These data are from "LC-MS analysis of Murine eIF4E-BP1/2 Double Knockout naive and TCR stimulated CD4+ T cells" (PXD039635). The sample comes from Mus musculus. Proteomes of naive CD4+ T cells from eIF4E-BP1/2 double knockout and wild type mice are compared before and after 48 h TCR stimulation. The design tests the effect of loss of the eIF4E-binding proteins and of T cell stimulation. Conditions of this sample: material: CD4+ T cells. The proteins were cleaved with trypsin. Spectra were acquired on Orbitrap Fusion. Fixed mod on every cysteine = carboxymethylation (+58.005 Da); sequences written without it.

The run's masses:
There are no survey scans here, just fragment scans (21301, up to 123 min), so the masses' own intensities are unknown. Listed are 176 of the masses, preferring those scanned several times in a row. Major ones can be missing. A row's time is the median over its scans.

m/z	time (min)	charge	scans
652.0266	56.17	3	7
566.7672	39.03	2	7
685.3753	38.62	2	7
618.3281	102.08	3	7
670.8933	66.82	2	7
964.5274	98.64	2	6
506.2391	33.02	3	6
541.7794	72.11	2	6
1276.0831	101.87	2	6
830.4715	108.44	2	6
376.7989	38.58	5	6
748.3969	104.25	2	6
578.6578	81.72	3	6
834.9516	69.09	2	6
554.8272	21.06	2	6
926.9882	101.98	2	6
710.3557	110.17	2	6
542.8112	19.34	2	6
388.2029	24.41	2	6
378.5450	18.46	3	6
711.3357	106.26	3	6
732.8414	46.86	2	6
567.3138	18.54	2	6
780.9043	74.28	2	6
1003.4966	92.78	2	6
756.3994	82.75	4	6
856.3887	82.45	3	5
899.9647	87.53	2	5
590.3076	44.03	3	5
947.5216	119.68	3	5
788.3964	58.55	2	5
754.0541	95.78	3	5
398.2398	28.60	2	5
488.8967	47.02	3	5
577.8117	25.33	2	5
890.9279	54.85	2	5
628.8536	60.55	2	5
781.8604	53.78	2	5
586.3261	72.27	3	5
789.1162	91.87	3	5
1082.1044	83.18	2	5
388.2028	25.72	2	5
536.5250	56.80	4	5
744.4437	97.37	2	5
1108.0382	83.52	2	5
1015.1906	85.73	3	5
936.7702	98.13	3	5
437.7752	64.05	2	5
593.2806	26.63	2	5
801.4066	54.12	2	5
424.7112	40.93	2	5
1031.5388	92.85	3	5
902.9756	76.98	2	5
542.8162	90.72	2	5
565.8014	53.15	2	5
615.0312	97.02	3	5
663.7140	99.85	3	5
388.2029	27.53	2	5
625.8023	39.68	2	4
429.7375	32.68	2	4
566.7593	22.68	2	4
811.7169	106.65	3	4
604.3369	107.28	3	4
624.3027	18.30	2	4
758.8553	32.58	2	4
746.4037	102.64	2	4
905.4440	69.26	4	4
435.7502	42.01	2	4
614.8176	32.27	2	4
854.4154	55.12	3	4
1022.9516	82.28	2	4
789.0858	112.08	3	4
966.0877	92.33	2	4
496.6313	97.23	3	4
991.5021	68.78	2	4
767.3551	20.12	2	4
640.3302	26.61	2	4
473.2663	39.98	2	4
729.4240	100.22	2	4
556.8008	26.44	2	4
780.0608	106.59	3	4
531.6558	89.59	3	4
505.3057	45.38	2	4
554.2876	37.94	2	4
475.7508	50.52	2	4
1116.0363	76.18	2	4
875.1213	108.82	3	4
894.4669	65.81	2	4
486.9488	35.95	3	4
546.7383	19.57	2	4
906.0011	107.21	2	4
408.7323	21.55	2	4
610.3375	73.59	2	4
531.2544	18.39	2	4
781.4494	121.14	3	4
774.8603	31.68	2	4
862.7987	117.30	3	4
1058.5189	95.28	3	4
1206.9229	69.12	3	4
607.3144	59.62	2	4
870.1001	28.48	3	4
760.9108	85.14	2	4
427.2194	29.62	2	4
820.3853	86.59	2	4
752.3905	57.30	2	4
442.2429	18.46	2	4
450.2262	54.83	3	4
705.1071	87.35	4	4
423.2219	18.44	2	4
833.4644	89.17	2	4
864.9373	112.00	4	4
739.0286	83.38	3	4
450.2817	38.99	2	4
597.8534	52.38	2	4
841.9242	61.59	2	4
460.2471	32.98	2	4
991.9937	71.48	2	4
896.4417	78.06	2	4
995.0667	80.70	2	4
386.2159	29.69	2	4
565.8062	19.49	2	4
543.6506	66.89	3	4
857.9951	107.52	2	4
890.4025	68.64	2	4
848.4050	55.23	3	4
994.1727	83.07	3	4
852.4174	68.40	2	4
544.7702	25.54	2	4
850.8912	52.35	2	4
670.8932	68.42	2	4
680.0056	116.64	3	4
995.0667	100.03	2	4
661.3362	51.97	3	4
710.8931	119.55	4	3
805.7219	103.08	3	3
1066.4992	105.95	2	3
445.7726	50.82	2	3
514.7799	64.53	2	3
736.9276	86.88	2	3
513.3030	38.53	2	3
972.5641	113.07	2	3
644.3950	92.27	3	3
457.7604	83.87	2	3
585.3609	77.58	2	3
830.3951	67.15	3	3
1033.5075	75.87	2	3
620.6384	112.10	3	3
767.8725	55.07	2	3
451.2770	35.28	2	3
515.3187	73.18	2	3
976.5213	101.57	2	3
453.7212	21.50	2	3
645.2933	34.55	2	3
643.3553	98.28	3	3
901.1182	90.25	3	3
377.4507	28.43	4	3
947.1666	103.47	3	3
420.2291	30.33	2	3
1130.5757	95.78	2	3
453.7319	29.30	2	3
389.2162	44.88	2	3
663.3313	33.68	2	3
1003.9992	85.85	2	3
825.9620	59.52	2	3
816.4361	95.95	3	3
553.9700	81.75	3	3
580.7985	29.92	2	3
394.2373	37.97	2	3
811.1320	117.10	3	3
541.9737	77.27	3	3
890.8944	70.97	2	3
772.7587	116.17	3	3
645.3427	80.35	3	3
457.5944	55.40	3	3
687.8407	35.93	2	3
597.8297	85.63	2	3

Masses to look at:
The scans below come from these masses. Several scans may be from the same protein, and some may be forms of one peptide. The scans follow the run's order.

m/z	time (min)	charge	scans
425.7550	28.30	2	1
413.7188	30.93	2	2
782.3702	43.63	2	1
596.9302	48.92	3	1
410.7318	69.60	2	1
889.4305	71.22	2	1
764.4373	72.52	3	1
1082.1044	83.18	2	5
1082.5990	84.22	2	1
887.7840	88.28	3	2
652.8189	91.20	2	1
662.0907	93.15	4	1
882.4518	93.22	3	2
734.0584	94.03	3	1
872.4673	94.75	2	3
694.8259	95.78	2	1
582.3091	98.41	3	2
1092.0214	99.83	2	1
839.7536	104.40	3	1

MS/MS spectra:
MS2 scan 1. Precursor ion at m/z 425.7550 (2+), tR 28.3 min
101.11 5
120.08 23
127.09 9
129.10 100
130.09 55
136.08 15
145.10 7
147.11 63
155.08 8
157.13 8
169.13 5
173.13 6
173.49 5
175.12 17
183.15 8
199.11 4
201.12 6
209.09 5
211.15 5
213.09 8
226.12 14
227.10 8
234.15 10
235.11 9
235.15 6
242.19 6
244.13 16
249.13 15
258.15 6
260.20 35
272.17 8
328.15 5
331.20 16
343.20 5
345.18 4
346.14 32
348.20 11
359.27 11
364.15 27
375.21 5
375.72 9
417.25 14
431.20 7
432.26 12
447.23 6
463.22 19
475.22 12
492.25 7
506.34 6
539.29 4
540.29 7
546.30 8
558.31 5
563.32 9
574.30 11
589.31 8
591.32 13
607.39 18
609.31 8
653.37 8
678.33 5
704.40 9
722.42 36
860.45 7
Peptide call: KDTFVLK
Assignment confidence: 0.99
Protein: Rho GDP-dissociation inhibitor 2 (Arhgdib, Q61599)
Ions assigned:
101.11 5 a1
120.08 23 F immonium
127.09 9 ?
129.10 100 y1-H2O
130.09 55 y1-NH3
136.08 15 ?
145.10 7 ?
147.11 63 y1
155.08 8 ?
157.13 8 ?
169.13 5 ?
173.13 6 ?
173.49 5 ?
175.12 17 ?
183.15 8 ?
199.11 4 ?
201.12 6 ?
209.09 5 ?
211.15 5 ?
213.09 8 ?
226.12 14 b2-H2O
227.10 8 b2-NH3
234.15 10 ?
235.11 9 ?
235.15 6 ?
242.19 6 y2-H2O
244.13 16 b2
249.13 15 TF internal
258.15 6 ?
260.20 35 y2
272.17 8 ?
328.15 5 b3-NH3
331.20 16 ?
343.20 5 ?
345.18 4 b3
346.14 32 DTF-H2O internal
348.20 11 TFV internal
359.27 11 y3
364.15 27 DTF internal
375.21 5 ?
375.72 9 ?
417.25 14 p-NH3^2+
431.20 7 ?
432.26 12 ?
447.23 6 ?
463.22 19 DTFV internal
475.22 12 b4-NH3
492.25 7 b4
506.34 6 y4
539.29 4 ?
540.29 7 ?
546.30 8 ?
558.31 5 ?
563.32 9 a5
574.30 11 ?
589.31 8 ?
591.32 13 b5
607.39 18 y5
609.31 8 ?
653.37 8 ?
678.33 5 ?
704.40 9 b6
722.42 36 y6
860.45 7 ?

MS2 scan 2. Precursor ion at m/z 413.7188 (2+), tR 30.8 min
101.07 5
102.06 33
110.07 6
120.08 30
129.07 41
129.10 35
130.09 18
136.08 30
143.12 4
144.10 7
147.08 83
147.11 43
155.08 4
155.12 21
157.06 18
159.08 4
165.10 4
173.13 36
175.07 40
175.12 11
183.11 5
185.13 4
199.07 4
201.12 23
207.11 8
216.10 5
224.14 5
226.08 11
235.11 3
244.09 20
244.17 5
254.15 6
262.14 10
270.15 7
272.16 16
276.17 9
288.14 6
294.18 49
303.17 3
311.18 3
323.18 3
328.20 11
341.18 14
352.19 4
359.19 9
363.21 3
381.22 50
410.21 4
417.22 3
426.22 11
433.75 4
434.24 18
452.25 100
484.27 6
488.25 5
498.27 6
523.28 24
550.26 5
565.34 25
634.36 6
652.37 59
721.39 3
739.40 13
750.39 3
Peptide call: SSSIASFK
Assignment confidence: 0.99
Protein: Plastin-2 (Lcp1, Q61233)
Ions assigned:
101.07 5 ?
102.06 33 ?
110.07 6 ?
120.08 30 F immonium
129.07 41 ?
129.10 35 y1-H2O
130.09 18 y1-NH3
136.08 30 ?
143.12 4 ?
144.10 7 ?
147.08 83 a2
147.11 43 y1
155.08 4 ?
155.12 21 ?
157.06 18 b2-H2O
159.08 4 AS internal
165.10 4 ?
173.13 36 SI-CO internal
175.07 40 b2
175.12 11 ?
183.11 5 SI-H2O internal
185.13 4 IA internal
199.07 4 ?
201.12 23 SI internal
207.11 8 SF-CO internal
216.10 5 ?
224.14 5 ?
226.08 11 ?
235.11 3 SF internal
244.09 20 b3-H2O
244.17 5 ?
254.15 6 SIA-H2O internal
262.14 10 ?
270.15 7 ?
272.16 16 SIA internal
276.17 9 y2-H2O
288.14 6 ?
294.18 49 y2
303.17 3 ?
311.18 3 ?
323.18 3 ?
328.20 11 ?
341.18 14 ?
352.19 4 ?
359.19 9 SSIA internal
363.21 3 y3-H2O
381.22 50 y3
410.21 4 ?
417.22 3 ?
426.22 11 ?
433.75 4 ?
434.24 18 y4-H2O
452.25 100 y4
484.27 6 ?
488.25 5 ?
498.27 6 ?
523.28 24 ?
550.26 5 ?
565.34 25 y5
634.36 6 y6-H2O
652.37 59 y6
721.39 3 y7-H2O
739.40 13 y7
750.39 3 ?

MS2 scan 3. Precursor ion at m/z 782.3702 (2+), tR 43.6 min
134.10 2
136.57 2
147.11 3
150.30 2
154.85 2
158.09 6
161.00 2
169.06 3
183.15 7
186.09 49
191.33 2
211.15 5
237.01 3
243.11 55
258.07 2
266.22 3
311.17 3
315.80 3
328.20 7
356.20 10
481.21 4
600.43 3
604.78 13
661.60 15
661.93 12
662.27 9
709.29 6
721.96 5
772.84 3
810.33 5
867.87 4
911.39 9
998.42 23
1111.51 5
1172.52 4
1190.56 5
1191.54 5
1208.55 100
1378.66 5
Peptide call: NAGLPLSTTSNEACK
Assignment confidence: 0.99
Protein: Tetratricopeptide repeat protein 38 (Ttc38, A3KMP2)
Ions assigned:
134.10 2 ?
136.57 2 ?
147.11 3 y1
150.30 2 ?
154.85 2 ?
158.09 6 a2
161.00 2 ?
169.06 3 b2-NH3
183.15 7 LP-CO internal
186.09 49 b2
191.33 2 ?
211.15 5 LP internal
237.01 3 ?
243.11 55 b3
258.07 2 ?
266.22 3 ?
311.17 3 ?
315.80 3 ?
328.20 7 a4
356.20 10 b4
481.21 4 ?
600.43 3 ?
604.78 13 y11^2+
661.60 15 ?
661.93 12 ?
662.27 9 ?
709.29 6 y6
721.96 5 ?
772.84 3 ?
810.33 5 y7
867.87 4 ?
911.39 9 y8
998.42 23 y9
1111.51 5 y10
1172.52 4 ?
1190.56 5 ?
1191.54 5 y11-NH3
1208.55 100 y11
1378.66 5 y13

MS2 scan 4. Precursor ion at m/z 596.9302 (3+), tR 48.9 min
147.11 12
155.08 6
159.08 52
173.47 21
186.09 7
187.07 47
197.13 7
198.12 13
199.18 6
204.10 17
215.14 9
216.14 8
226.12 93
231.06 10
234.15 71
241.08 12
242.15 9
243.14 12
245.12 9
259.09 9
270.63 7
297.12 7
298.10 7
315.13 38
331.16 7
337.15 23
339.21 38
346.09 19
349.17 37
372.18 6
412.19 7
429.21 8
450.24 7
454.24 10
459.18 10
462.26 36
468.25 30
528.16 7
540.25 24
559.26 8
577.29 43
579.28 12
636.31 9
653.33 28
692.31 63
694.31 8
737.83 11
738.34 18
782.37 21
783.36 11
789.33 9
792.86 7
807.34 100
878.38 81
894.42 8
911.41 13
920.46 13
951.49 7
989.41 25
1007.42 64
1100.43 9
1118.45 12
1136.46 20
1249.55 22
Peptide call: DAQPQLEEADDDLDSK
Assignment confidence: 0.99
Protein: Rho GDP-dissociation inhibitor 2 (Arhgdib, Q61599)
Ions assigned:
147.11 12 y1
155.08 6 ?
159.08 52 a2
173.47 21 ?
186.09 7 ?
187.07 47 b2
197.13 7 ?
198.12 13 QP-CO internal
199.18 6 ?
204.10 17 ?
215.14 9 LE-CO internal
216.14 8 y2-H2O
226.12 93 QP internal
231.06 10 DD internal
234.15 71 y2
241.08 12 EE-H2O internal
242.15 9 QL internal
243.14 12 LE internal
245.12 9 ?
259.09 9 EE internal
270.63 7 ?
297.12 7 b3-H2O
298.10 7 b3-NH3
315.13 38 b3
331.16 7 y3-H2O
337.15 23 ?
339.21 38 PQL internal
346.09 19 DDD internal
349.17 37 y3
372.18 6 LEE internal
412.19 7 b4
429.21 8 ?
450.24 7 ?
454.24 10 ?
459.18 10 DDDL internal
462.26 36 y4
468.25 30 PQLE internal
528.16 7 ?
540.25 24 b5
559.26 8 ?
577.29 43 y5
579.28 12 ?
636.31 9 b6-NH3
653.33 28 b6
692.31 63 y6
694.31 8 ?
737.83 11 y13^2+
738.34 18 y13^2+ iso1
782.37 21 b7
783.36 11 ?
789.33 9 y7-H2O
792.86 7 y14-H2O^2+
807.34 100 y7
878.38 81 y8
894.42 8 ?
911.41 13 b8
920.46 13 ?
951.49 7 ?
989.41 25 y9-H2O
1007.42 64 y9
1100.43 9 ?
1118.45 12 y10-H2O
1136.46 20 y10
1249.55 22 y11

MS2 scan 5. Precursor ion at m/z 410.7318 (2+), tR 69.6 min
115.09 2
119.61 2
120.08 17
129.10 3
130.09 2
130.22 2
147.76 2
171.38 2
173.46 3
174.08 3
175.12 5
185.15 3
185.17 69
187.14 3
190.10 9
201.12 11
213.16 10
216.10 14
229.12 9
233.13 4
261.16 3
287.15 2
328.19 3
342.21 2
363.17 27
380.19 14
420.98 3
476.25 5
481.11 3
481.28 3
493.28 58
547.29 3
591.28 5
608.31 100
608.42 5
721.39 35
Peptide call: VLDFQAK
Assignment confidence: 0.95
Protein: BPI fold-containing family A member 2 (Bpifa2, P07743)
Ions assigned:
115.09 2 ?
119.61 2 ?
120.08 17 F immonium
129.10 3 y1-H2O
130.09 2 y1-NH3
130.22 2 ?
147.76 2 ?
171.38 2 ?
173.46 3 ?
174.08 3 ?
175.12 5 ?
185.15 3 ?
185.17 69 a2
187.14 3 ?
190.10 9 ?
201.12 11 y2-NH3
213.16 10 b2
216.10 14 ?
229.12 9 LD internal
233.13 4 ?
261.16 3 ?
287.15 2 ?
328.19 3 b3
342.21 2 ?
363.17 27 ?
380.19 14 ?
420.98 3 ?
476.25 5 y4-NH3
481.11 3 ?
481.28 3 ?
493.28 58 y4
547.29 3 ?
591.28 5 y5-NH3
608.31 100 y5
608.42 5 ?
721.39 35 y6

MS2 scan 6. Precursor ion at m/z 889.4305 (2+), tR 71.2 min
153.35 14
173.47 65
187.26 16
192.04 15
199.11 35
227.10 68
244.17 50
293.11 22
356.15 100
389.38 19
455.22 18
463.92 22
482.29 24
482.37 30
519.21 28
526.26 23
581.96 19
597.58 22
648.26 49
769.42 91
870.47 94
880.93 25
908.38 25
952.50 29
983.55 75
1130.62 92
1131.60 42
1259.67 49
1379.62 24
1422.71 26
Peptide call: PEEYEFLTPVEEAPK
Assignment confidence: 0.99
Protein: Rho GDP-dissociation inhibitor 2 (Arhgdib, Q61599)
Ions assigned:
153.35 14 ?
173.47 65 ?
187.26 16 ?
192.04 15 ?
199.11 35 a2
227.10 68 b2
244.17 50 y2
293.11 22 EY internal
356.15 100 b3
389.38 19 ?
455.22 18 PVEE internal
463.92 22 ?
482.29 24 ?
482.37 30 ?
519.21 28 b4
526.26 23 PVEEA internal
581.96 19 ?
597.58 22 ?
648.26 49 b5
769.42 91 y7
870.47 94 y8
880.93 25 p-NH3^2+
908.38 25 ?
952.50 29 ?
983.55 75 y9
1130.62 92 y10
1131.60 42 ?
1259.67 49 y11
1379.62 24 ?
1422.71 26 y12

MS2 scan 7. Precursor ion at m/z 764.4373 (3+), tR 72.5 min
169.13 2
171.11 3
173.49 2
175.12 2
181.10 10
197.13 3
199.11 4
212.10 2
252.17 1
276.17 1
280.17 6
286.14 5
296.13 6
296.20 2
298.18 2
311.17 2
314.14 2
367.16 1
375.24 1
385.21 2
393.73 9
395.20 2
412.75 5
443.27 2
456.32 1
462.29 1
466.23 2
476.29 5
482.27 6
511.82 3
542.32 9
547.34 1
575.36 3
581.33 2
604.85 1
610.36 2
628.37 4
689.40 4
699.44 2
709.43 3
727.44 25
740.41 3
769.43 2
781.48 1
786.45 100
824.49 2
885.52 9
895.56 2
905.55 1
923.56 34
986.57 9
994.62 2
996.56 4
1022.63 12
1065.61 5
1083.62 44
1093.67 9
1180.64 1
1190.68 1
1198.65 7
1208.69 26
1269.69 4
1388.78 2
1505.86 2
Peptide call: KTLLGDVPVVADPTVPNVTVTR
Assignment confidence: 0.99
Protein: Rho GDP-dissociation inhibitor 2 (Arhgdib, Q61599)
Ions assigned:
169.13 2 VP-CO internal
171.11 3 LG internal
173.49 2 ?
175.12 2 y1
181.10 10 PT-H2O internal
197.13 3 VP internal
199.11 4 PT internal
212.10 2 PN internal
252.17 1 ?
276.17 1 y2
280.17 6 PTV-H2O internal
286.14 5 LGD internal
296.13 6 DPT-H2O internal
296.20 2 VPV internal
298.18 2 PTV internal
311.17 2 VPN internal
314.14 2 DPT internal
367.16 1 ?
375.24 1 y3
385.21 2 y7-NH3^2+
393.73 9 y7^2+
395.20 2 ?
412.75 5 b8^2+
443.27 2 y8^2+
456.32 1 b4
462.29 1 b9^2+
466.23 2 ?
476.29 5 y4
482.27 6 PVVAD internal
511.82 3 b10^2+
542.32 9 y10^2+
547.34 1 b11^2+
575.36 3 y5
581.33 2 ?
604.85 1 b12^2+
610.36 2 b6-H2O
628.37 4 b6
689.40 4 y6
699.44 2 a7
709.43 3 b7-H2O
727.44 25 b7
740.41 3 ?
769.43 2 y7-NH3
781.48 1 ?
786.45 100 y7
824.49 2 b8
885.52 9 y8
895.56 2 ?
905.55 1 b9-H2O
923.56 34 b9
986.57 9 y9
994.62 2 ?
996.56 4 ?
1022.63 12 b10
1065.61 5 y10-H2O
1083.62 44 y10
1093.67 9 b11
1180.64 1 y11-H2O
1190.68 1 b12-H2O
1198.65 7 y11
1208.69 26 b12
1269.69 4 y12
1388.78 2 b14-H2O
1505.86 2 b15

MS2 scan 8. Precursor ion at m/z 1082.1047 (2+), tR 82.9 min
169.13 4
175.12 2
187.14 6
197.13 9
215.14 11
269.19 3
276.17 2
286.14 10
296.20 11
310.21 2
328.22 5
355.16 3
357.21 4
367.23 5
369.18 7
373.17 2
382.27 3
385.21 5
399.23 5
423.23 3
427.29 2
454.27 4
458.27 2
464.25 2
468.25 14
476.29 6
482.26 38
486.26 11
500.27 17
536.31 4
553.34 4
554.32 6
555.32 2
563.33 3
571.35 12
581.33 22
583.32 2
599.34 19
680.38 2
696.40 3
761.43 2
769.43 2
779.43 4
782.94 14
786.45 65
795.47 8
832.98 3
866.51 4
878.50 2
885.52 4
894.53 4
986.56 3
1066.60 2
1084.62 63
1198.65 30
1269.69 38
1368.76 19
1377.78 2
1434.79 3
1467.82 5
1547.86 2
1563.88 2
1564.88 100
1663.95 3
Against scan 7, the neutral mass is about 128.10 Da lighter. The peaks in common include that scan's y1, y2, y4, y7, y8, y9, y11 and y12. Moved by the same mass: scan 7's b4 to 328.22 (b3 here), b6 to 500.27 (b5 here), b7 to 599.34 (b6 here), b8 to 696.40 (b7 here), b9 to 795.47 (b8 here).
Peptide call: TLLGDVPVVADPTVPNVTVTR
Assignment confidence: 0.99
Protein: Rho GDP-dissociation inhibitor 2 (Arhgdib, Q61599)
Ions assigned:
169.13 4 ?
175.12 2 y1
187.14 6 a2
197.13 9 b2-H2O
215.14 11 b2
269.19 3 ?
276.17 2 y2
286.14 10 LGD internal
296.20 11 VPV internal
310.21 2 b3-H2O
328.22 5 b3
355.16 3 ?
357.21 4 ?
367.23 5 b4-H2O
369.18 7 GDVP internal
373.17 2 ?
382.27 3 ?
385.21 5 LGDV internal
399.23 5 LLGD internal
423.23 3 ?
427.29 2 ?
454.27 4 ?
458.27 2 ?
464.25 2 ?
468.25 14 ?
476.29 6 y4
482.26 38 b5-H2O
486.26 11 ?
500.27 17 b5
536.31 4 ?
553.34 4 ?
554.32 6 ?
555.32 2 ?
563.33 3 ?
571.35 12 a6
581.33 22 b6-H2O
583.32 2 ?
599.34 19 b6
680.38 2 ?
696.40 3 b7
761.43 2 ?
769.43 2 y7-NH3
779.43 4 ?
782.94 14 y15^2+
786.45 65 y7
795.47 8 b8
832.98 3 ?
866.51 4 ?
878.50 2 ?
885.52 4 y8
894.53 4 b9
986.56 3 y9
1066.60 2 y10-NH3
1084.62 63 ?
1198.65 30 y11
1269.69 38 y12
1368.76 19 y13
1377.78 2 ?
1434.79 3 ?
1467.82 5 y14
1547.86 2 y15-NH3
1563.88 2 ?
1564.88 100 y15
1663.95 3 y16

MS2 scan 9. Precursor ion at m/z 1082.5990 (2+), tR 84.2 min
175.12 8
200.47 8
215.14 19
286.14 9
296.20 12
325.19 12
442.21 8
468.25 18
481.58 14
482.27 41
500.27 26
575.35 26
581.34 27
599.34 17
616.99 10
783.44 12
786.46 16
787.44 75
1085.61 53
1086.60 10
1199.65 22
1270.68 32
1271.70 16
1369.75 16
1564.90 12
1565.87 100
Relative to scan 8, this peptide measures about 0.99 Da heavier. Recurring here: that scan's b2, b5, b6 and y1. Shifted by that mass: that scan's y7 to 787.44, y11 to 1199.65, y12 to 1270.68, y13 to 1369.75, y15 to 1565.87.
Peptide call: TLLGDVPVVADPTVPN[Deamidated]VTVTR
Assignment confidence: 0.90
Protein: Rho GDP-dissociation inhibitor 2 (Arhgdib, Q61599)
Ions assigned:
175.12 8 y1
200.47 8 ?
215.14 19 b2
286.14 9 LGD internal
296.20 12 VPV internal
325.19 12 ?
442.21 8 ?
468.25 18 ?
481.58 14 ?
482.27 41 b5-H2O
500.27 26 b5
575.35 26 y5
581.34 27 b6-H2O
599.34 17 b6
616.99 10 ?
783.44 12 y15^2+
786.46 16 ?
787.44 75 y7
1085.61 53 ?
1086.60 10 ?
1199.65 22 y11
1270.68 32 y12
1271.70 16 ?
1369.75 16 y13
1564.90 12 ?
1565.87 100 y15

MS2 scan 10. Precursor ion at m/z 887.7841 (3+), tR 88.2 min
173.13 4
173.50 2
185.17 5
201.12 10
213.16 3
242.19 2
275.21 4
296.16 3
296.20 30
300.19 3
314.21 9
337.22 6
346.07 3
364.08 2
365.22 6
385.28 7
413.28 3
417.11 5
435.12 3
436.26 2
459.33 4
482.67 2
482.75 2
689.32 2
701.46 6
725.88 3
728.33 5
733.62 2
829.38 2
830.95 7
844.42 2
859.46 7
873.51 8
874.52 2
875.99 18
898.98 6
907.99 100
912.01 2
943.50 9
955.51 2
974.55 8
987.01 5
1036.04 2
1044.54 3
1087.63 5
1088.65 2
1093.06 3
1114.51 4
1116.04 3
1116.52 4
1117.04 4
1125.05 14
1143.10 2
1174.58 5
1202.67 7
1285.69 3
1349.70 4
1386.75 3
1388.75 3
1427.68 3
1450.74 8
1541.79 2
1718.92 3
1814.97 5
Peptide call: LSLVCDSAPGPITM[Oxidation]DLTGDLEALKK
Assignment confidence: 0.99
Protein: Rho GDP-dissociation inhibitor 2 (Arhgdib, Q61599)
Ions assigned:
173.13 4 a2
173.50 2 ?
185.17 5 LV-CO internal
201.12 10 b2
213.16 3 LV internal
242.19 2 LK internal
275.21 4 y2
296.16 3 ?
296.20 30 b3-H2O
300.19 3 SLV internal
314.21 9 b3
337.22 6 ?
346.07 3 CDS-H2O internal
364.08 2 CDS internal
365.22 6 PGPI internal
385.28 7 a4
413.28 3 b4
417.11 5 ?
435.12 3 CDSA internal
436.26 2 ?
459.33 4 y4
482.67 2 ?
482.75 2 ?
689.32 2 b6
701.46 6 y6
725.88 3 y13^2+
728.33 5 ?
733.62 2 ?
829.38 2 b8-H2O
830.95 7 y15^2+
844.42 2 ?
859.46 7 y16^2+
873.51 8 y8
874.52 2 ?
875.99 18 y17-CH4SO^2+
898.98 6 y17-H2O^2+
907.99 100 y17^2+
912.01 2 ?
943.50 9 y18^2+
955.51 2 ?
974.55 8 y9
987.01 5 y19^2+
1036.04 2 ?
1044.54 3 y20^2+
1087.63 5 y10
1088.65 2 ?
1093.06 3 ?
1114.51 4 ?
1116.04 3 y21-H2O^2+
1116.52 4 y21-NH3^2+
1117.04 4 ?
1125.05 14 y21^2+
1143.10 2 ?
1174.58 5 y22^2+
1202.67 7 y11
1285.69 3 ?
1349.70 4 y12
1386.75 3 y13-CH4SO
1388.75 3 ?
1427.68 3 ?
1450.74 8 y13
1541.79 2 ?
1718.92 3 ?
1814.97 5 y17

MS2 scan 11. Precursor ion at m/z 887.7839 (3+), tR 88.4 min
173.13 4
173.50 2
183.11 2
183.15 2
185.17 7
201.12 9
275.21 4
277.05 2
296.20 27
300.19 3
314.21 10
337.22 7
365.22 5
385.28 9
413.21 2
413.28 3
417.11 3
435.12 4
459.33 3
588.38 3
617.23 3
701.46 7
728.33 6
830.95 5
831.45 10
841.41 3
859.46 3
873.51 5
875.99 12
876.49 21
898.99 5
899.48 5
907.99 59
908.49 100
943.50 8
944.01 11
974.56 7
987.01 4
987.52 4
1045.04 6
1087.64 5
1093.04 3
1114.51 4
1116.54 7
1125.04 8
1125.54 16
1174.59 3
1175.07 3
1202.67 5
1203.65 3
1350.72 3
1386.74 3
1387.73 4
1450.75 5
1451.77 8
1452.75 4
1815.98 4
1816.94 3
The same precursor as scan 10 and at about the same time. Shared peaks include that scan's y11, y13, y15^2+, y16^2+, y17^2+, y18^2+, y21^2+ and y22^2+.
Peptide call: LSLVCDSAPGPITM[Oxidation]DLTGDLEALKK
Assignment confidence: 0.99
Protein: Rho GDP-dissociation inhibitor 2 (Arhgdib, Q61599)
Ions assigned:
173.13 4 a2
173.50 2 ?
183.11 2 b2-H2O
183.15 2 ?
185.17 7 ?
201.12 9 b2
275.21 4 y2
277.05 2 CD internal
296.20 27 b3-H2O
300.19 3 SLV internal
314.21 10 b3
337.22 7 ?
365.22 5 PGPI internal
385.28 9 a4
413.21 2 ?
413.28 3 b4
417.11 3 ?
435.12 4 CDSA internal
459.33 3 y4
588.38 3 y5
617.23 3 ?
701.46 7 y6
728.33 6 ?
830.95 5 y15^2+
831.45 10 ?
841.41 3 ?
859.46 3 y16^2+
873.51 5 y8
875.99 12 y17-CH4SO^2+
876.49 21 y17-CH4SO^2+ iso1
898.99 5 ?
899.48 5 y17-NH3^2+
907.99 59 y17^2+
908.49 100 y17^2+ iso1
943.50 8 y18^2+
944.01 11 y18^2+ iso1
974.56 7 y9
987.01 4 ?
987.52 4 ?
1045.04 6 ?
1087.64 5 y10
1093.04 3 ?
1114.51 4 ?
1116.54 7 y21-NH3^2+
1125.04 8 y21^2+
1125.54 16 y21^2+ iso1
1174.59 3 y22^2+
1175.07 3 ?
1202.67 5 y11
1203.65 3 ?
1350.72 3 ?
1386.74 3 ?
1387.73 4 ?
1450.75 5 y13
1451.77 8 y13 iso1
1452.75 4 ?
1815.98 4 ?
1816.94 3 ?

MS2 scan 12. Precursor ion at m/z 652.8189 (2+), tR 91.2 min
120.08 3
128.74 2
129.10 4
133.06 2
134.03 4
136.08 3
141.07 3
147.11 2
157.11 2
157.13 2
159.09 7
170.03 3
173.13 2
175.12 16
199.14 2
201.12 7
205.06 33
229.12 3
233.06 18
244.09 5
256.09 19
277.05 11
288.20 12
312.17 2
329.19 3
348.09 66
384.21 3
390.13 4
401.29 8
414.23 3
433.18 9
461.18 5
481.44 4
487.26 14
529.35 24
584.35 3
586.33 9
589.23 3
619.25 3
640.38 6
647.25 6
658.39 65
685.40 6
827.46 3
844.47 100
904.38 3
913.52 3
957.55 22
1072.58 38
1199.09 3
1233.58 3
Peptide call: ACDLWEQILR
Assignment confidence: 0.99
Protein: Tetratricopeptide repeat protein 38 (Ttc38, A3KMP2)
Ions assigned:
120.08 3 ?
128.74 2 ?
129.10 4 ?
133.06 2 ?
134.03 4 ?
136.08 3 ?
141.07 3 ?
147.11 2 ?
157.11 2 y1-H2O
157.13 2 ?
159.09 7 W immonium
170.03 3 ?
173.13 2 ?
175.12 16 y1
199.14 2 ?
201.12 7 DL-CO internal
205.06 33 a2
229.12 3 DL internal
233.06 18 b2
244.09 5 ?
256.09 19 ?
277.05 11 CD internal
288.20 12 y2
312.17 2 ?
329.19 3 ?
348.09 66 b3
384.21 3 ?
390.13 4 CDL internal
401.29 8 y3
414.23 3 y6-NH3^2+
433.18 9 a4
461.18 5 b4
481.44 4 ?
487.26 14 ?
529.35 24 y4
584.35 3 ?
586.33 9 ?
589.23 3 ?
619.25 3 ?
640.38 6 y5-H2O
647.25 6 b5
658.39 65 y5
685.40 6 ?
827.46 3 ?
844.47 100 y6
904.38 3 ?
913.52 3 ?
957.55 22 y7
1072.58 38 y8
1199.09 3 ?
1233.58 3 ?

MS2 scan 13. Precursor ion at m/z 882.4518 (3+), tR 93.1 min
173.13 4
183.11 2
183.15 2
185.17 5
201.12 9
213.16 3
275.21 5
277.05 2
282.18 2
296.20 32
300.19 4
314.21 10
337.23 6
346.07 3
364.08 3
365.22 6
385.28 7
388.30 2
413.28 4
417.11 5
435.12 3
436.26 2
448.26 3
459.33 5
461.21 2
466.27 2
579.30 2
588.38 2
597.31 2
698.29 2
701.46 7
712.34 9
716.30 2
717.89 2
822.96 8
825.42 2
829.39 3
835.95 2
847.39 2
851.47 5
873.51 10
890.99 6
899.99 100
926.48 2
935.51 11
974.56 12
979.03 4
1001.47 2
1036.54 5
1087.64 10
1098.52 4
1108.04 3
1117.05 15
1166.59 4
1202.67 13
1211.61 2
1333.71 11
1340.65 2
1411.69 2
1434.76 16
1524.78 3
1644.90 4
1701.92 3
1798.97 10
Relative to scan 11, this peptide measures about 16.00 Da lighter. Recurring here: scan 11's y2, y4, y5, y6, y8, y9, y10 and y11. Moved by the same mass, divided by the ion's charge: that scan's y13 to 1434.76, y15^2+ to 822.96, y16^2+ to 851.47, y17^2+ to 899.99, y18^2+ to 935.51.
Peptide call: LSLVCDSAPGPITMDLTGDLEALKK
Assignment confidence: 0.99
Protein: Rho GDP-dissociation inhibitor 2 (Arhgdib, Q61599)
Ions assigned:
173.13 4 a2
183.11 2 b2-H2O
183.15 2 ?
185.17 5 LV-CO internal
201.12 9 b2
213.16 3 LV internal
275.21 5 y2
277.05 2 CD internal
282.18 2 SLV-H2O internal
296.20 32 b3-H2O
300.19 4 SLV internal
314.21 10 b3
337.23 6 ?
346.07 3 CDS-H2O internal
364.08 3 CDS internal
365.22 6 PGPI internal
385.28 7 a4
388.30 2 y3
413.28 4 b4
417.11 5 ?
435.12 3 CDSA internal
436.26 2 ?
448.26 3 ?
459.33 5 y4
461.21 2 SLVC internal
466.27 2 PGPIT internal
579.30 2 ?
588.38 2 y5
597.31 2 PGPITM internal
698.29 2 ?
701.46 7 y6
712.34 9 ?
716.30 2 ?
717.89 2 y13^2+
822.96 8 y15^2+
825.42 2 ?
829.39 3 b8-H2O
835.95 2 ?
847.39 2 b8
851.47 5 y16^2+
873.51 10 y8
890.99 6 y17-H2O^2+
899.99 100 y17^2+
926.48 2 ?
935.51 11 y18^2+
974.56 12 y9
979.03 4 y19^2+
1001.47 2 b10
1036.54 5 y20^2+
1087.64 10 y10
1098.52 4 b11
1108.04 3 y21-H2O^2+
1117.05 15 y21^2+
1166.59 4 y22^2+
1202.67 13 y11
1211.61 2 b12
1333.71 11 y12
1340.65 2 ?
1411.69 2 ?
1434.76 16 y13
1524.78 3 ?
1644.90 4 y15
1701.92 3 y16
1798.97 10 y17

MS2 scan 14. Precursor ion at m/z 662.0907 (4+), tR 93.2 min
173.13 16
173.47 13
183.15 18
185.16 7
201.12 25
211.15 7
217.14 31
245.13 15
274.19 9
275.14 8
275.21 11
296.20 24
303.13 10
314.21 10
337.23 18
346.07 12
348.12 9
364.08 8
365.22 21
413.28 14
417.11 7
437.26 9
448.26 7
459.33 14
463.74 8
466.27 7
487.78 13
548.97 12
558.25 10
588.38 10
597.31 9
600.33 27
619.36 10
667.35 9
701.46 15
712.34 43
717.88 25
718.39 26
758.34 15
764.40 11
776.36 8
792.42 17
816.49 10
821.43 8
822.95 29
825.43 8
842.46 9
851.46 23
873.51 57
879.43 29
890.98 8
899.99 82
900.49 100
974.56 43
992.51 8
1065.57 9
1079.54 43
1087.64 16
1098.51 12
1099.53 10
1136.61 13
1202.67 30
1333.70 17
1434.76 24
The same neutral mass as scan 13, in a different charge state and at about the same time. Recurring here: that scan's y10, y11, y12, y13, y13^2+, y15^2+, y16^2+ and y17^2+.
Peptide call: LSLVCDSAPGPITMDLTGDLEALKK
Assignment confidence: 0.99
Protein: Rho GDP-dissociation inhibitor 2 (Arhgdib, Q61599)
Ions assigned:
173.13 16 a2
173.47 13 ?
183.15 18 PI-CO internal
185.16 7 ?
201.12 25 b2
211.15 7 PI internal
217.14 31 ?
245.13 15 ?
274.19 9 ?
275.14 8 ?
275.21 11 y2
296.20 24 b3-H2O
303.13 10 ?
314.21 10 b3
337.23 18 ?
346.07 12 CDS-H2O internal
348.12 9 TMD internal
364.08 8 CDS internal
365.22 21 PGPI internal
413.28 14 b4
417.11 7 ?
437.26 9 y8^2+
448.26 7 ?
459.33 14 y4
463.74 8 ?
466.27 7 PGPIT internal
487.78 13 y9^2+
548.97 12 y15^3+
558.25 10 ?
588.38 10 y5
597.31 9 PGPITM internal
600.33 27 y17^3+
619.36 10 ?
667.35 9 y12^2+
701.46 15 y6
712.34 43 ?
717.88 25 y13^2+
718.39 26 y13^2+ iso1
758.34 15 b7-H2O
764.40 11 ?
776.36 8 b7
792.42 17 ?
816.49 10 y7
821.43 8 ?
822.95 29 y15^2+
825.43 8 ?
842.46 9 y16-H2O^2+
851.46 23 y16^2+
873.51 57 y8
879.43 29 ?
890.98 8 y17-H2O^2+
899.99 82 y17^2+
900.49 100 y17^2+ iso1
974.56 43 y9
992.51 8 ?
1065.57 9 ?
1079.54 43 ?
1087.64 16 y10
1098.51 12 b11
1099.53 10 ?
1136.61 13 ?
1202.67 30 y11
1333.70 17 y12
1434.76 24 y13

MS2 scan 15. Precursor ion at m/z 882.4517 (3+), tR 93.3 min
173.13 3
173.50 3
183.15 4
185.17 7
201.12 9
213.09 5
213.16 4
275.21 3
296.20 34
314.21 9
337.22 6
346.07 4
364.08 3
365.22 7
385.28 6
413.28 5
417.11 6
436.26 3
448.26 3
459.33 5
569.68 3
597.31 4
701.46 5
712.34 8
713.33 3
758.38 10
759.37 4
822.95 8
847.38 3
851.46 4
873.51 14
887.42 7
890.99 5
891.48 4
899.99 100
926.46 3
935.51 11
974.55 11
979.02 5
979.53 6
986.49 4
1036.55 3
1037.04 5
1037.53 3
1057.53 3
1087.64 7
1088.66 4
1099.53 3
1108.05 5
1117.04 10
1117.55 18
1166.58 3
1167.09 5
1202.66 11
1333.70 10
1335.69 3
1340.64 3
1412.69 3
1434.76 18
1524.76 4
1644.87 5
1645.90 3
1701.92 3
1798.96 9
Same precursor as scan 13 and at about the same time. The peaks in common include scan 13's y16^2+, y17, y17^2+, y18^2+, y19^2+, y20^2+, y21^2+ and y22^2+.
Peptide call: LSLVCDSAPGPITMDLTGDLEALKK
Assignment confidence: 0.99
Protein: Rho GDP-dissociation inhibitor 2 (Arhgdib, Q61599)
Ions assigned:
173.13 3 a2
173.50 3 ?
183.15 4 ?
185.17 7 LV-CO internal
201.12 9 b2
213.09 5 ?
213.16 4 LV internal
275.21 3 y2
296.20 34 b3-H2O
314.21 9 b3
337.22 6 ?
346.07 4 CDS-H2O internal
364.08 3 CDS internal
365.22 7 PGPI internal
385.28 6 a4
413.28 5 b4
417.11 6 ?
436.26 3 ?
448.26 3 ?
459.33 5 y4
569.68 3 ?
597.31 4 PGPITM internal
701.46 5 y6
712.34 8 ?
713.33 3 ?
758.38 10 ?
759.37 4 ?
822.95 8 y15^2+
847.38 3 b8
851.46 4 y16^2+
873.51 14 y8
887.42 7 ?
890.99 5 y17-H2O^2+
891.48 4 y17-NH3^2+
899.99 100 y17^2+
926.46 3 ?
935.51 11 y18^2+
974.55 11 y9
979.02 5 y19^2+
979.53 6 y19^2+ iso1
986.49 4 ?
1036.55 3 y20^2+
1037.04 5 ?
1037.53 3 ?
1057.53 3 ?
1087.64 7 y10
1088.66 4 ?
1099.53 3 ?
1108.05 5 y21-H2O^2+
1117.04 10 y21^2+
1117.55 18 y21^2+ iso1
1166.58 3 y22^2+
1167.09 5 ?
1202.66 11 y11
1333.70 10 y12
1335.69 3 ?
1340.64 3 ?
1412.69 3 ?
1434.76 18 y13
1524.76 4 ?
1644.87 5 y15
1645.90 3 ?
1701.92 3 y16
1798.96 9 y17

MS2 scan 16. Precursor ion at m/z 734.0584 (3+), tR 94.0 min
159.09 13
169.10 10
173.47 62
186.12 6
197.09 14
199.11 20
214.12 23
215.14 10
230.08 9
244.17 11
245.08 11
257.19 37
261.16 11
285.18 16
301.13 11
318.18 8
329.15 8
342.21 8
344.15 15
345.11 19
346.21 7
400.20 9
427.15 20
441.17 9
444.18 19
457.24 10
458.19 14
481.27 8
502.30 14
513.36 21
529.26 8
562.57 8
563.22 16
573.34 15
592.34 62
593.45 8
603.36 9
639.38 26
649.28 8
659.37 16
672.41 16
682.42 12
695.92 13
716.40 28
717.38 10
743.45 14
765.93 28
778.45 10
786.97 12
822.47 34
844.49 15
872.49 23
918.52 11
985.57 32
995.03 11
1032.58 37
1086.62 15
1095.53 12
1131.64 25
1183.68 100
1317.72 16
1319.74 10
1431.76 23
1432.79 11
Peptide call: VNDDIIVNWVNTTLKEAQK
Assignment confidence: 0.99
Protein: Plastin-2 (Lcp1, Q61233)
Ions assigned:
159.09 13 W immonium
169.10 10 ?
173.47 62 ?
186.12 6 a2
197.09 14 b2-NH3
199.11 20 ?
214.12 23 b2
215.14 10 ?
230.08 9 ?
244.17 11 ?
245.08 11 ?
257.19 37 ?
261.16 11 ?
285.18 16 ?
301.13 11 ?
318.18 8 ?
329.15 8 b3
342.21 8 DII internal
344.15 15 DDI internal
345.11 19 NDD internal
346.21 7 y3
400.20 9 VNW internal
427.15 20 b4-NH3
441.17 9 ?
444.18 19 b4
457.24 10 y4-H2O
458.19 14 NDDI internal
481.27 8 ?
502.30 14 ?
513.36 21 ?
529.26 8 ?
562.57 8 ?
563.22 16 ?
573.34 15 ?
592.34 62 ?
593.45 8 ?
603.36 9 y5
639.38 26 ?
649.28 8 ?
659.37 16 y11^2+
672.41 16 ?
682.42 12 ?
695.92 13 ?
716.40 28 ?
717.38 10 ?
743.45 14 ?
765.93 28 y13^2+
778.45 10 ?
786.97 12 ?
822.47 34 y14^2+
844.49 15 ?
872.49 23 ?
918.52 11 y8
985.57 32 ?
995.03 11 ?
1032.58 37 y9
1086.62 15 ?
1095.53 12 ?
1131.64 25 y10
1183.68 100 ?
1317.72 16 y11
1319.74 10 ?
1431.76 23 y12
1432.79 11 ?

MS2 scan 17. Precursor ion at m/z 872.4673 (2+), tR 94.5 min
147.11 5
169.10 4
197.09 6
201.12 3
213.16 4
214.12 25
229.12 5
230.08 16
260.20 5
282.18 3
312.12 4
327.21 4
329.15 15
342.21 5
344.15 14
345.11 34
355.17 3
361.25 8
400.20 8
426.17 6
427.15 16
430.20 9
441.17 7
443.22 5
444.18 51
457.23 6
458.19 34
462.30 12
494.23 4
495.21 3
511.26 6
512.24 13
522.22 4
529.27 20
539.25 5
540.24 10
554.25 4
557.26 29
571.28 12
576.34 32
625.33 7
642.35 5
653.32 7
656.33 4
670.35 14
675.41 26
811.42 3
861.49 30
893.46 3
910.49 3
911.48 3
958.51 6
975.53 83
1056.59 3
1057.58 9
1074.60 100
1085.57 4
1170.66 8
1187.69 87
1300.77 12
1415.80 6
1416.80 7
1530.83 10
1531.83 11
Against scan 16, the neutral mass is about 456.23 Da lighter. The peaks in common include that scan's b2, b3 and b4. Moved by the same mass: that scan's y8 to 462.30 (y4 here), y9 to 576.34 (y5 here), y10 to 675.41 (y6 here), y11 to 861.49 (y7 here), y12 to 975.53 (y8 here).
Peptide call: VNDDIIVNWVNTTLK
Assignment confidence: 0.98
Protein: Plastin-2 (Lcp1, Q61233)
Ions assigned:
147.11 5 y1
169.10 4 ?
197.09 6 b2-NH3
201.12 3 DI-CO internal
213.16 4 IV internal
214.12 25 b2
229.12 5 DI internal
230.08 16 ND internal
260.20 5 y2
282.18 3 ?
312.12 4 b3-NH3
327.21 4 IVN internal
329.15 15 b3
342.21 5 DII internal
344.15 14 DDI internal
345.11 34 NDD internal
355.17 3 ?
361.25 8 y3
400.20 8 VNW internal
426.17 6 b4-H2O
427.15 16 b4-NH3
430.20 9 ?
441.17 7 ?
443.22 5 ?
444.18 51 b4
457.23 6 DDII internal
458.19 34 NDDI internal
462.30 12 y4
494.23 4 ?
495.21 3 ?
511.26 6 ?
512.24 13 ?
522.22 4 ?
529.27 20 a5
539.25 5 b5-H2O
540.24 10 b5-NH3
554.25 4 ?
557.26 29 b5
571.28 12 ?
576.34 32 y5
625.33 7 ?
642.35 5 a6
653.32 7 b6-NH3
656.33 4 ?
670.35 14 b6
675.41 26 y6
811.42 3 ?
861.49 30 y7
893.46 3 ?
910.49 3 ?
911.48 3 ?
958.51 6 y8-NH3
975.53 83 y8
1056.59 3 y9-H2O
1057.58 9 y9-NH3
1074.60 100 y9
1085.57 4 ?
1170.66 8 y10-NH3
1187.69 87 y10
1300.77 12 y11
1415.80 6 y12
1416.80 7 y12 iso1
1530.83 10 y13
1531.83 11 y13 iso1

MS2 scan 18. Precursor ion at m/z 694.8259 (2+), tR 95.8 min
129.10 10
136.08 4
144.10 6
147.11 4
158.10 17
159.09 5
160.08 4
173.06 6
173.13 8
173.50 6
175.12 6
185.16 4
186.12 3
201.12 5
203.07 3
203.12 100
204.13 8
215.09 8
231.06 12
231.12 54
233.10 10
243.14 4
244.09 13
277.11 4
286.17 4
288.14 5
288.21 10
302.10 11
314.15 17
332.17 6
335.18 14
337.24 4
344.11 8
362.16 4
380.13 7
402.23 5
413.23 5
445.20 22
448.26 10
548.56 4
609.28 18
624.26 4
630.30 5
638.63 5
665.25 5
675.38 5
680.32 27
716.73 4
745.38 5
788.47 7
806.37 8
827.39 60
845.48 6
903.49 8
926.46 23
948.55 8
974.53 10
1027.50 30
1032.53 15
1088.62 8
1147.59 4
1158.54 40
Peptide call: MVMTVFACLMGK
Assignment confidence: 0.99
Protein: Plastin-2 (Lcp1, Q61233) (or a close relative)
Ions assigned:
129.10 10 y1-H2O
136.08 4 ?
144.10 6 ?
147.11 4 y1
158.10 17 ?
159.09 5 ?
160.08 4 ?
173.06 6 ?
173.13 8 TV-CO internal
173.50 6 ?
175.12 6 ?
185.16 4 ?
186.12 3 y2-H2O
201.12 5 TV internal
203.07 3 ?
203.12 100 a2
204.13 8 ?
215.09 8 MT-H2O internal
231.06 12 ?
231.12 54 b2
233.10 10 MT internal
243.14 4 ?
244.09 13 ?
277.11 4 ?
286.17 4 ?
288.14 5 ?
288.21 10 ?
302.10 11 ?
314.15 17 VMT-H2O internal
332.17 6 VMT internal
335.18 14 y3
337.24 4 ?
344.11 8 ?
362.16 4 b3
380.13 7 FAC internal
402.23 5 ?
413.23 5 ?
445.20 22 b4-H2O
448.26 10 y4
548.56 4 ?
609.28 18 y5
624.26 4 ?
630.30 5 ?
638.63 5 ?
665.25 5 ?
675.38 5 ?
680.32 27 y6
716.73 4 ?
745.38 5 ?
788.47 7 ?
806.37 8 ?
827.39 60 y7
845.48 6 ?
903.49 8 ?
926.46 23 y8
948.55 8 ?
974.53 10 ?
1027.50 30 y9
1032.53 15 ?
1088.62 8 ?
1147.59 4 ?
1158.54 40 y10

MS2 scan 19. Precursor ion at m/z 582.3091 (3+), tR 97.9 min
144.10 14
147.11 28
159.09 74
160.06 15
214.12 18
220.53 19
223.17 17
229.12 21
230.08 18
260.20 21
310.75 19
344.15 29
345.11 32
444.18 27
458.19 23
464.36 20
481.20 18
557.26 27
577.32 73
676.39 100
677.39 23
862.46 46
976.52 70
Compared with scan 17, this peptide measures about 0.99 Da heavier. Shared peaks include that scan's b2, b4, b5, y1 and y2. Moved by the same mass: that scan's y5 to 577.32, y6 to 676.39, y7 to 862.46, y8 to 976.52.
Peptide call: VNDDIIVNWVN[Deamidated]TTLK
Assignment confidence: 0.95
Protein: Plastin-2 (Lcp1, Q61233)
Ions assigned:
144.10 14 ?
147.11 28 y1
159.09 74 W immonium
160.06 15 ?
214.12 18 b2
220.53 19 ?
223.17 17 ?
229.12 21 DI internal
230.08 18 ND internal
260.20 21 y2
310.75 19 ?
344.15 29 DDI internal
345.11 32 NDD internal
444.18 27 b4
458.19 23 NDDI internal
464.36 20 ?
481.20 18 ?
557.26 27 b5
577.32 73 y5
676.39 100 y6
677.39 23 ?
862.46 46 y7
976.52 70 y8

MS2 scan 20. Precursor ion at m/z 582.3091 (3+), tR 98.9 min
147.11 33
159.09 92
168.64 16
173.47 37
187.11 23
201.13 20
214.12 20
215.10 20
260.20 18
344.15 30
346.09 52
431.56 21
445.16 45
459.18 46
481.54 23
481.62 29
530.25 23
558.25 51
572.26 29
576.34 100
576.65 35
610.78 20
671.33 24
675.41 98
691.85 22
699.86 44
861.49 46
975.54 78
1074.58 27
Relative to scan 17, this peptide measures about 0.99 Da heavier. Recurring here: scan 17's y1, y2, y5, y6, y7 and y8. Moved by the same mass: scan 17's b2 to 215.10, b4 to 445.16, b5 to 558.25, b6 to 671.33.
Peptide call: VN[Deamidated]DDIIVNWVNTTLK
Assignment confidence: 0.95
Protein: Plastin-2 (Lcp1, Q61233)
Ions assigned:
147.11 33 y1
159.09 92 W immonium
168.64 16 ?
173.47 37 ?
187.11 23 a2
201.13 20 ?
214.12 20 VN internal
215.10 20 b2
260.20 18 y2
344.15 30 DDI internal
346.09 52 N[Deamidated]DD internal
431.56 21 ?
445.16 45 b4
459.18 46 N[Deamidated]DDI internal
481.54 23 ?
481.62 29 ?
530.25 23 a5
558.25 51 b5
572.26 29 ?
576.34 100 y5
576.65 35 ?
610.78 20 ?
671.33 24 b6
675.41 98 y6
691.85 22 ?
699.86 44 ?
861.49 46 y7
975.54 78 y8
1074.58 27 ?

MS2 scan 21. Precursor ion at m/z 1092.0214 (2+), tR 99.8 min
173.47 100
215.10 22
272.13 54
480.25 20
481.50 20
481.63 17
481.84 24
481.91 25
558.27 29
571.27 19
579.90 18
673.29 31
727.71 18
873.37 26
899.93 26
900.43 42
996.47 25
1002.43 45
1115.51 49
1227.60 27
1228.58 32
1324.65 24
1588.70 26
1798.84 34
Peptide call: DVGLPLCQALLEAEN[Deamidated]GNPDR
Assignment confidence: 0.98
Protein: Tetratricopeptide repeat protein 38 (Ttc38, A3KMP2)
Ions assigned:
173.47 100 ?
215.10 22 b2
272.13 54 b3
480.25 20 ?
481.50 20 ?
481.63 17 ?
481.84 24 ?
481.91 25 ?
558.27 29 y5
571.27 19 ?
579.90 18 ?
673.29 31 y6
727.71 18 ?
873.37 26 y8
899.93 26 y16^2+
900.43 42 y16^2+ iso1
996.47 25 ?
1002.43 45 y9
1115.51 49 y10
1227.60 27 ?
1228.58 32 y11
1324.65 24 ?
1588.70 26 y14
1798.84 34 y16

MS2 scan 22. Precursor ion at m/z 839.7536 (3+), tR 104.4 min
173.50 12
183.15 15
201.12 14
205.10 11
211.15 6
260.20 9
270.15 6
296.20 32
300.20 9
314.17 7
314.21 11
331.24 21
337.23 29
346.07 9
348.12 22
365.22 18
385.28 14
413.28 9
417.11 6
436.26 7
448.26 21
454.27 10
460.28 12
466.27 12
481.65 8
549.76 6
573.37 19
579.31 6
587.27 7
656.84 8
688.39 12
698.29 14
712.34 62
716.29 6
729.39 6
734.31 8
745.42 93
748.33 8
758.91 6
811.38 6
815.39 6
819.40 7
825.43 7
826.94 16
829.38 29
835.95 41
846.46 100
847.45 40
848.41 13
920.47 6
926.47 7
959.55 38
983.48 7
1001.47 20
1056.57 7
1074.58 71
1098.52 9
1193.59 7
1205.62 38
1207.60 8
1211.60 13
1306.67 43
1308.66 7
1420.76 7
Against scan 15, this peptide measures about 128.09 Da lighter. Shared peaks include scan 15's b2, b3 and b4. Moved by the same mass: scan 15's y4 to 331.24 (y3 here), y6 to 573.37 (y5 here), y8 to 745.42 (y7 here), y9 to 846.46 (y8 here), y10 to 959.55 (y9 here).
Peptide call: LSLVCDSAPGPITMDLTGDLEALK
Assignment confidence: 0.99
Protein: Rho GDP-dissociation inhibitor 2 (Arhgdib, Q61599)
Ions assigned:
173.50 12 ?
183.15 15 PI-CO internal
201.12 14 b2
205.10 11 ?
211.15 6 PI internal
260.20 9 y2
270.15 6 ?
296.20 32 b3-H2O
300.20 9 SLV internal
314.17 7 LEA internal
314.21 11 b3
331.24 21 y3
337.23 29 ?
346.07 9 ?
348.12 22 TMD internal
365.22 18 PGPI internal
385.28 14 a4
413.28 9 b4
417.11 6 ?
436.26 7 ?
448.26 21 ?
454.27 10 ?
460.28 12 y4
466.27 12 PGPIT internal
481.65 8 ?
549.76 6 ?
573.37 19 y5
579.31 6 ?
587.27 7 ?
656.84 8 ?
688.39 12 y6
698.29 14 ?
712.34 62 ?
716.29 6 ?
729.39 6 ?
734.31 8 ?
745.42 93 y7
748.33 8 ?
758.91 6 y14^2+
811.38 6 ?
815.39 6 ?
819.40 7 ?
825.43 7 ?
826.94 16 y16-H2O^2+
829.38 29 b8-H2O
835.95 41 y16^2+
846.46 100 y8
847.45 40 ?
848.41 13 ?
920.47 6 ?
926.47 7 ?
959.55 38 y9
983.48 7 ?
1001.47 20 b10
1056.57 7 y10-H2O
1074.58 71 y10
1098.52 9 b11
1193.59 7 b12-H2O
1205.62 38 y11
1207.60 8 ?
1211.60 13 b12
1306.67 43 y12
1308.66 7 ?
1420.76 7 ?

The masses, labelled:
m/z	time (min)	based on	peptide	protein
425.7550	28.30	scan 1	KDTFVLK	Arhgdib
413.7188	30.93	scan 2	SSSIASFK	Lcp1
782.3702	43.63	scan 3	NAGLPLSTTSNEACK	Ttc38
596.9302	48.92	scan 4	DAQPQLEEADDDLDSK	Arhgdib
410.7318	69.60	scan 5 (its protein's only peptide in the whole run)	VLDFQAK	Bpifa2 (rests on one peptide)
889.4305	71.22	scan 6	PEEYEFLTPVEEAPK	Arhgdib
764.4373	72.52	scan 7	KTLLGDVPVVADPTVPNVTVTR	Arhgdib
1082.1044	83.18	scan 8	TLLGDVPVVADPTVPNVTVTR	Arhgdib
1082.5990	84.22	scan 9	TLLGDVPVVADPTVPN[Deamidated]VTVTR	Arhgdib
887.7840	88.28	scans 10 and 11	LSLVCDSAPGPITM[Oxidation]DLTGDLEALKK	Arhgdib
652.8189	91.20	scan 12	ACDLWEQILR	Ttc38
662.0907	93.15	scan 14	LSLVCDSAPGPITMDLTGDLEALKK	Arhgdib
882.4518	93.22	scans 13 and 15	LSLVCDSAPGPITMDLTGDLEALKK	Arhgdib
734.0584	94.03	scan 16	VNDDIIVNWVNTTLKEAQK	Lcp1
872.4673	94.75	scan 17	VNDDIIVNWVNTTLK	Lcp1
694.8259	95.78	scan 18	MVMTVFACLMGK	Lcp1 (or a close relative)
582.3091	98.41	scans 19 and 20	VN[Deamidated]DDIIVNWVNTTLK	Lcp1
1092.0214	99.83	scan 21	DVGLPLCQALLEAEN[Deamidated]GNPDR	Ttc38
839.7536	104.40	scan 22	LSLVCDSAPGPITMDLTGDLEALK	Arhgdib

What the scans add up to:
- Scans 1, 4, 6, 7, 8, 9, 10, 11, 13, 14, 15 and 22: 7 peptides of Rho GDP-dissociation inhibitor 2 (Arhgdib, Q61599). These scans cover residues 5-20, 49-101 and 149-163 of its 200 residues.
- Scans 2, 16, 17, 18, 19 and 20: 4 peptides of Plastin-2 (Lcp1, Q61233). These scans cover residues 516-542 and 611-622 of its 627 residues. 1 of the peptides could also come from a close relative.
- Scans 3, 12 and 21: 3 peptides of Tetratricopeptide repeat protein 38 (Ttc38, A3KMP2). These scans cover residues 11-25, 123-132 and 370-389 of its 465 residues.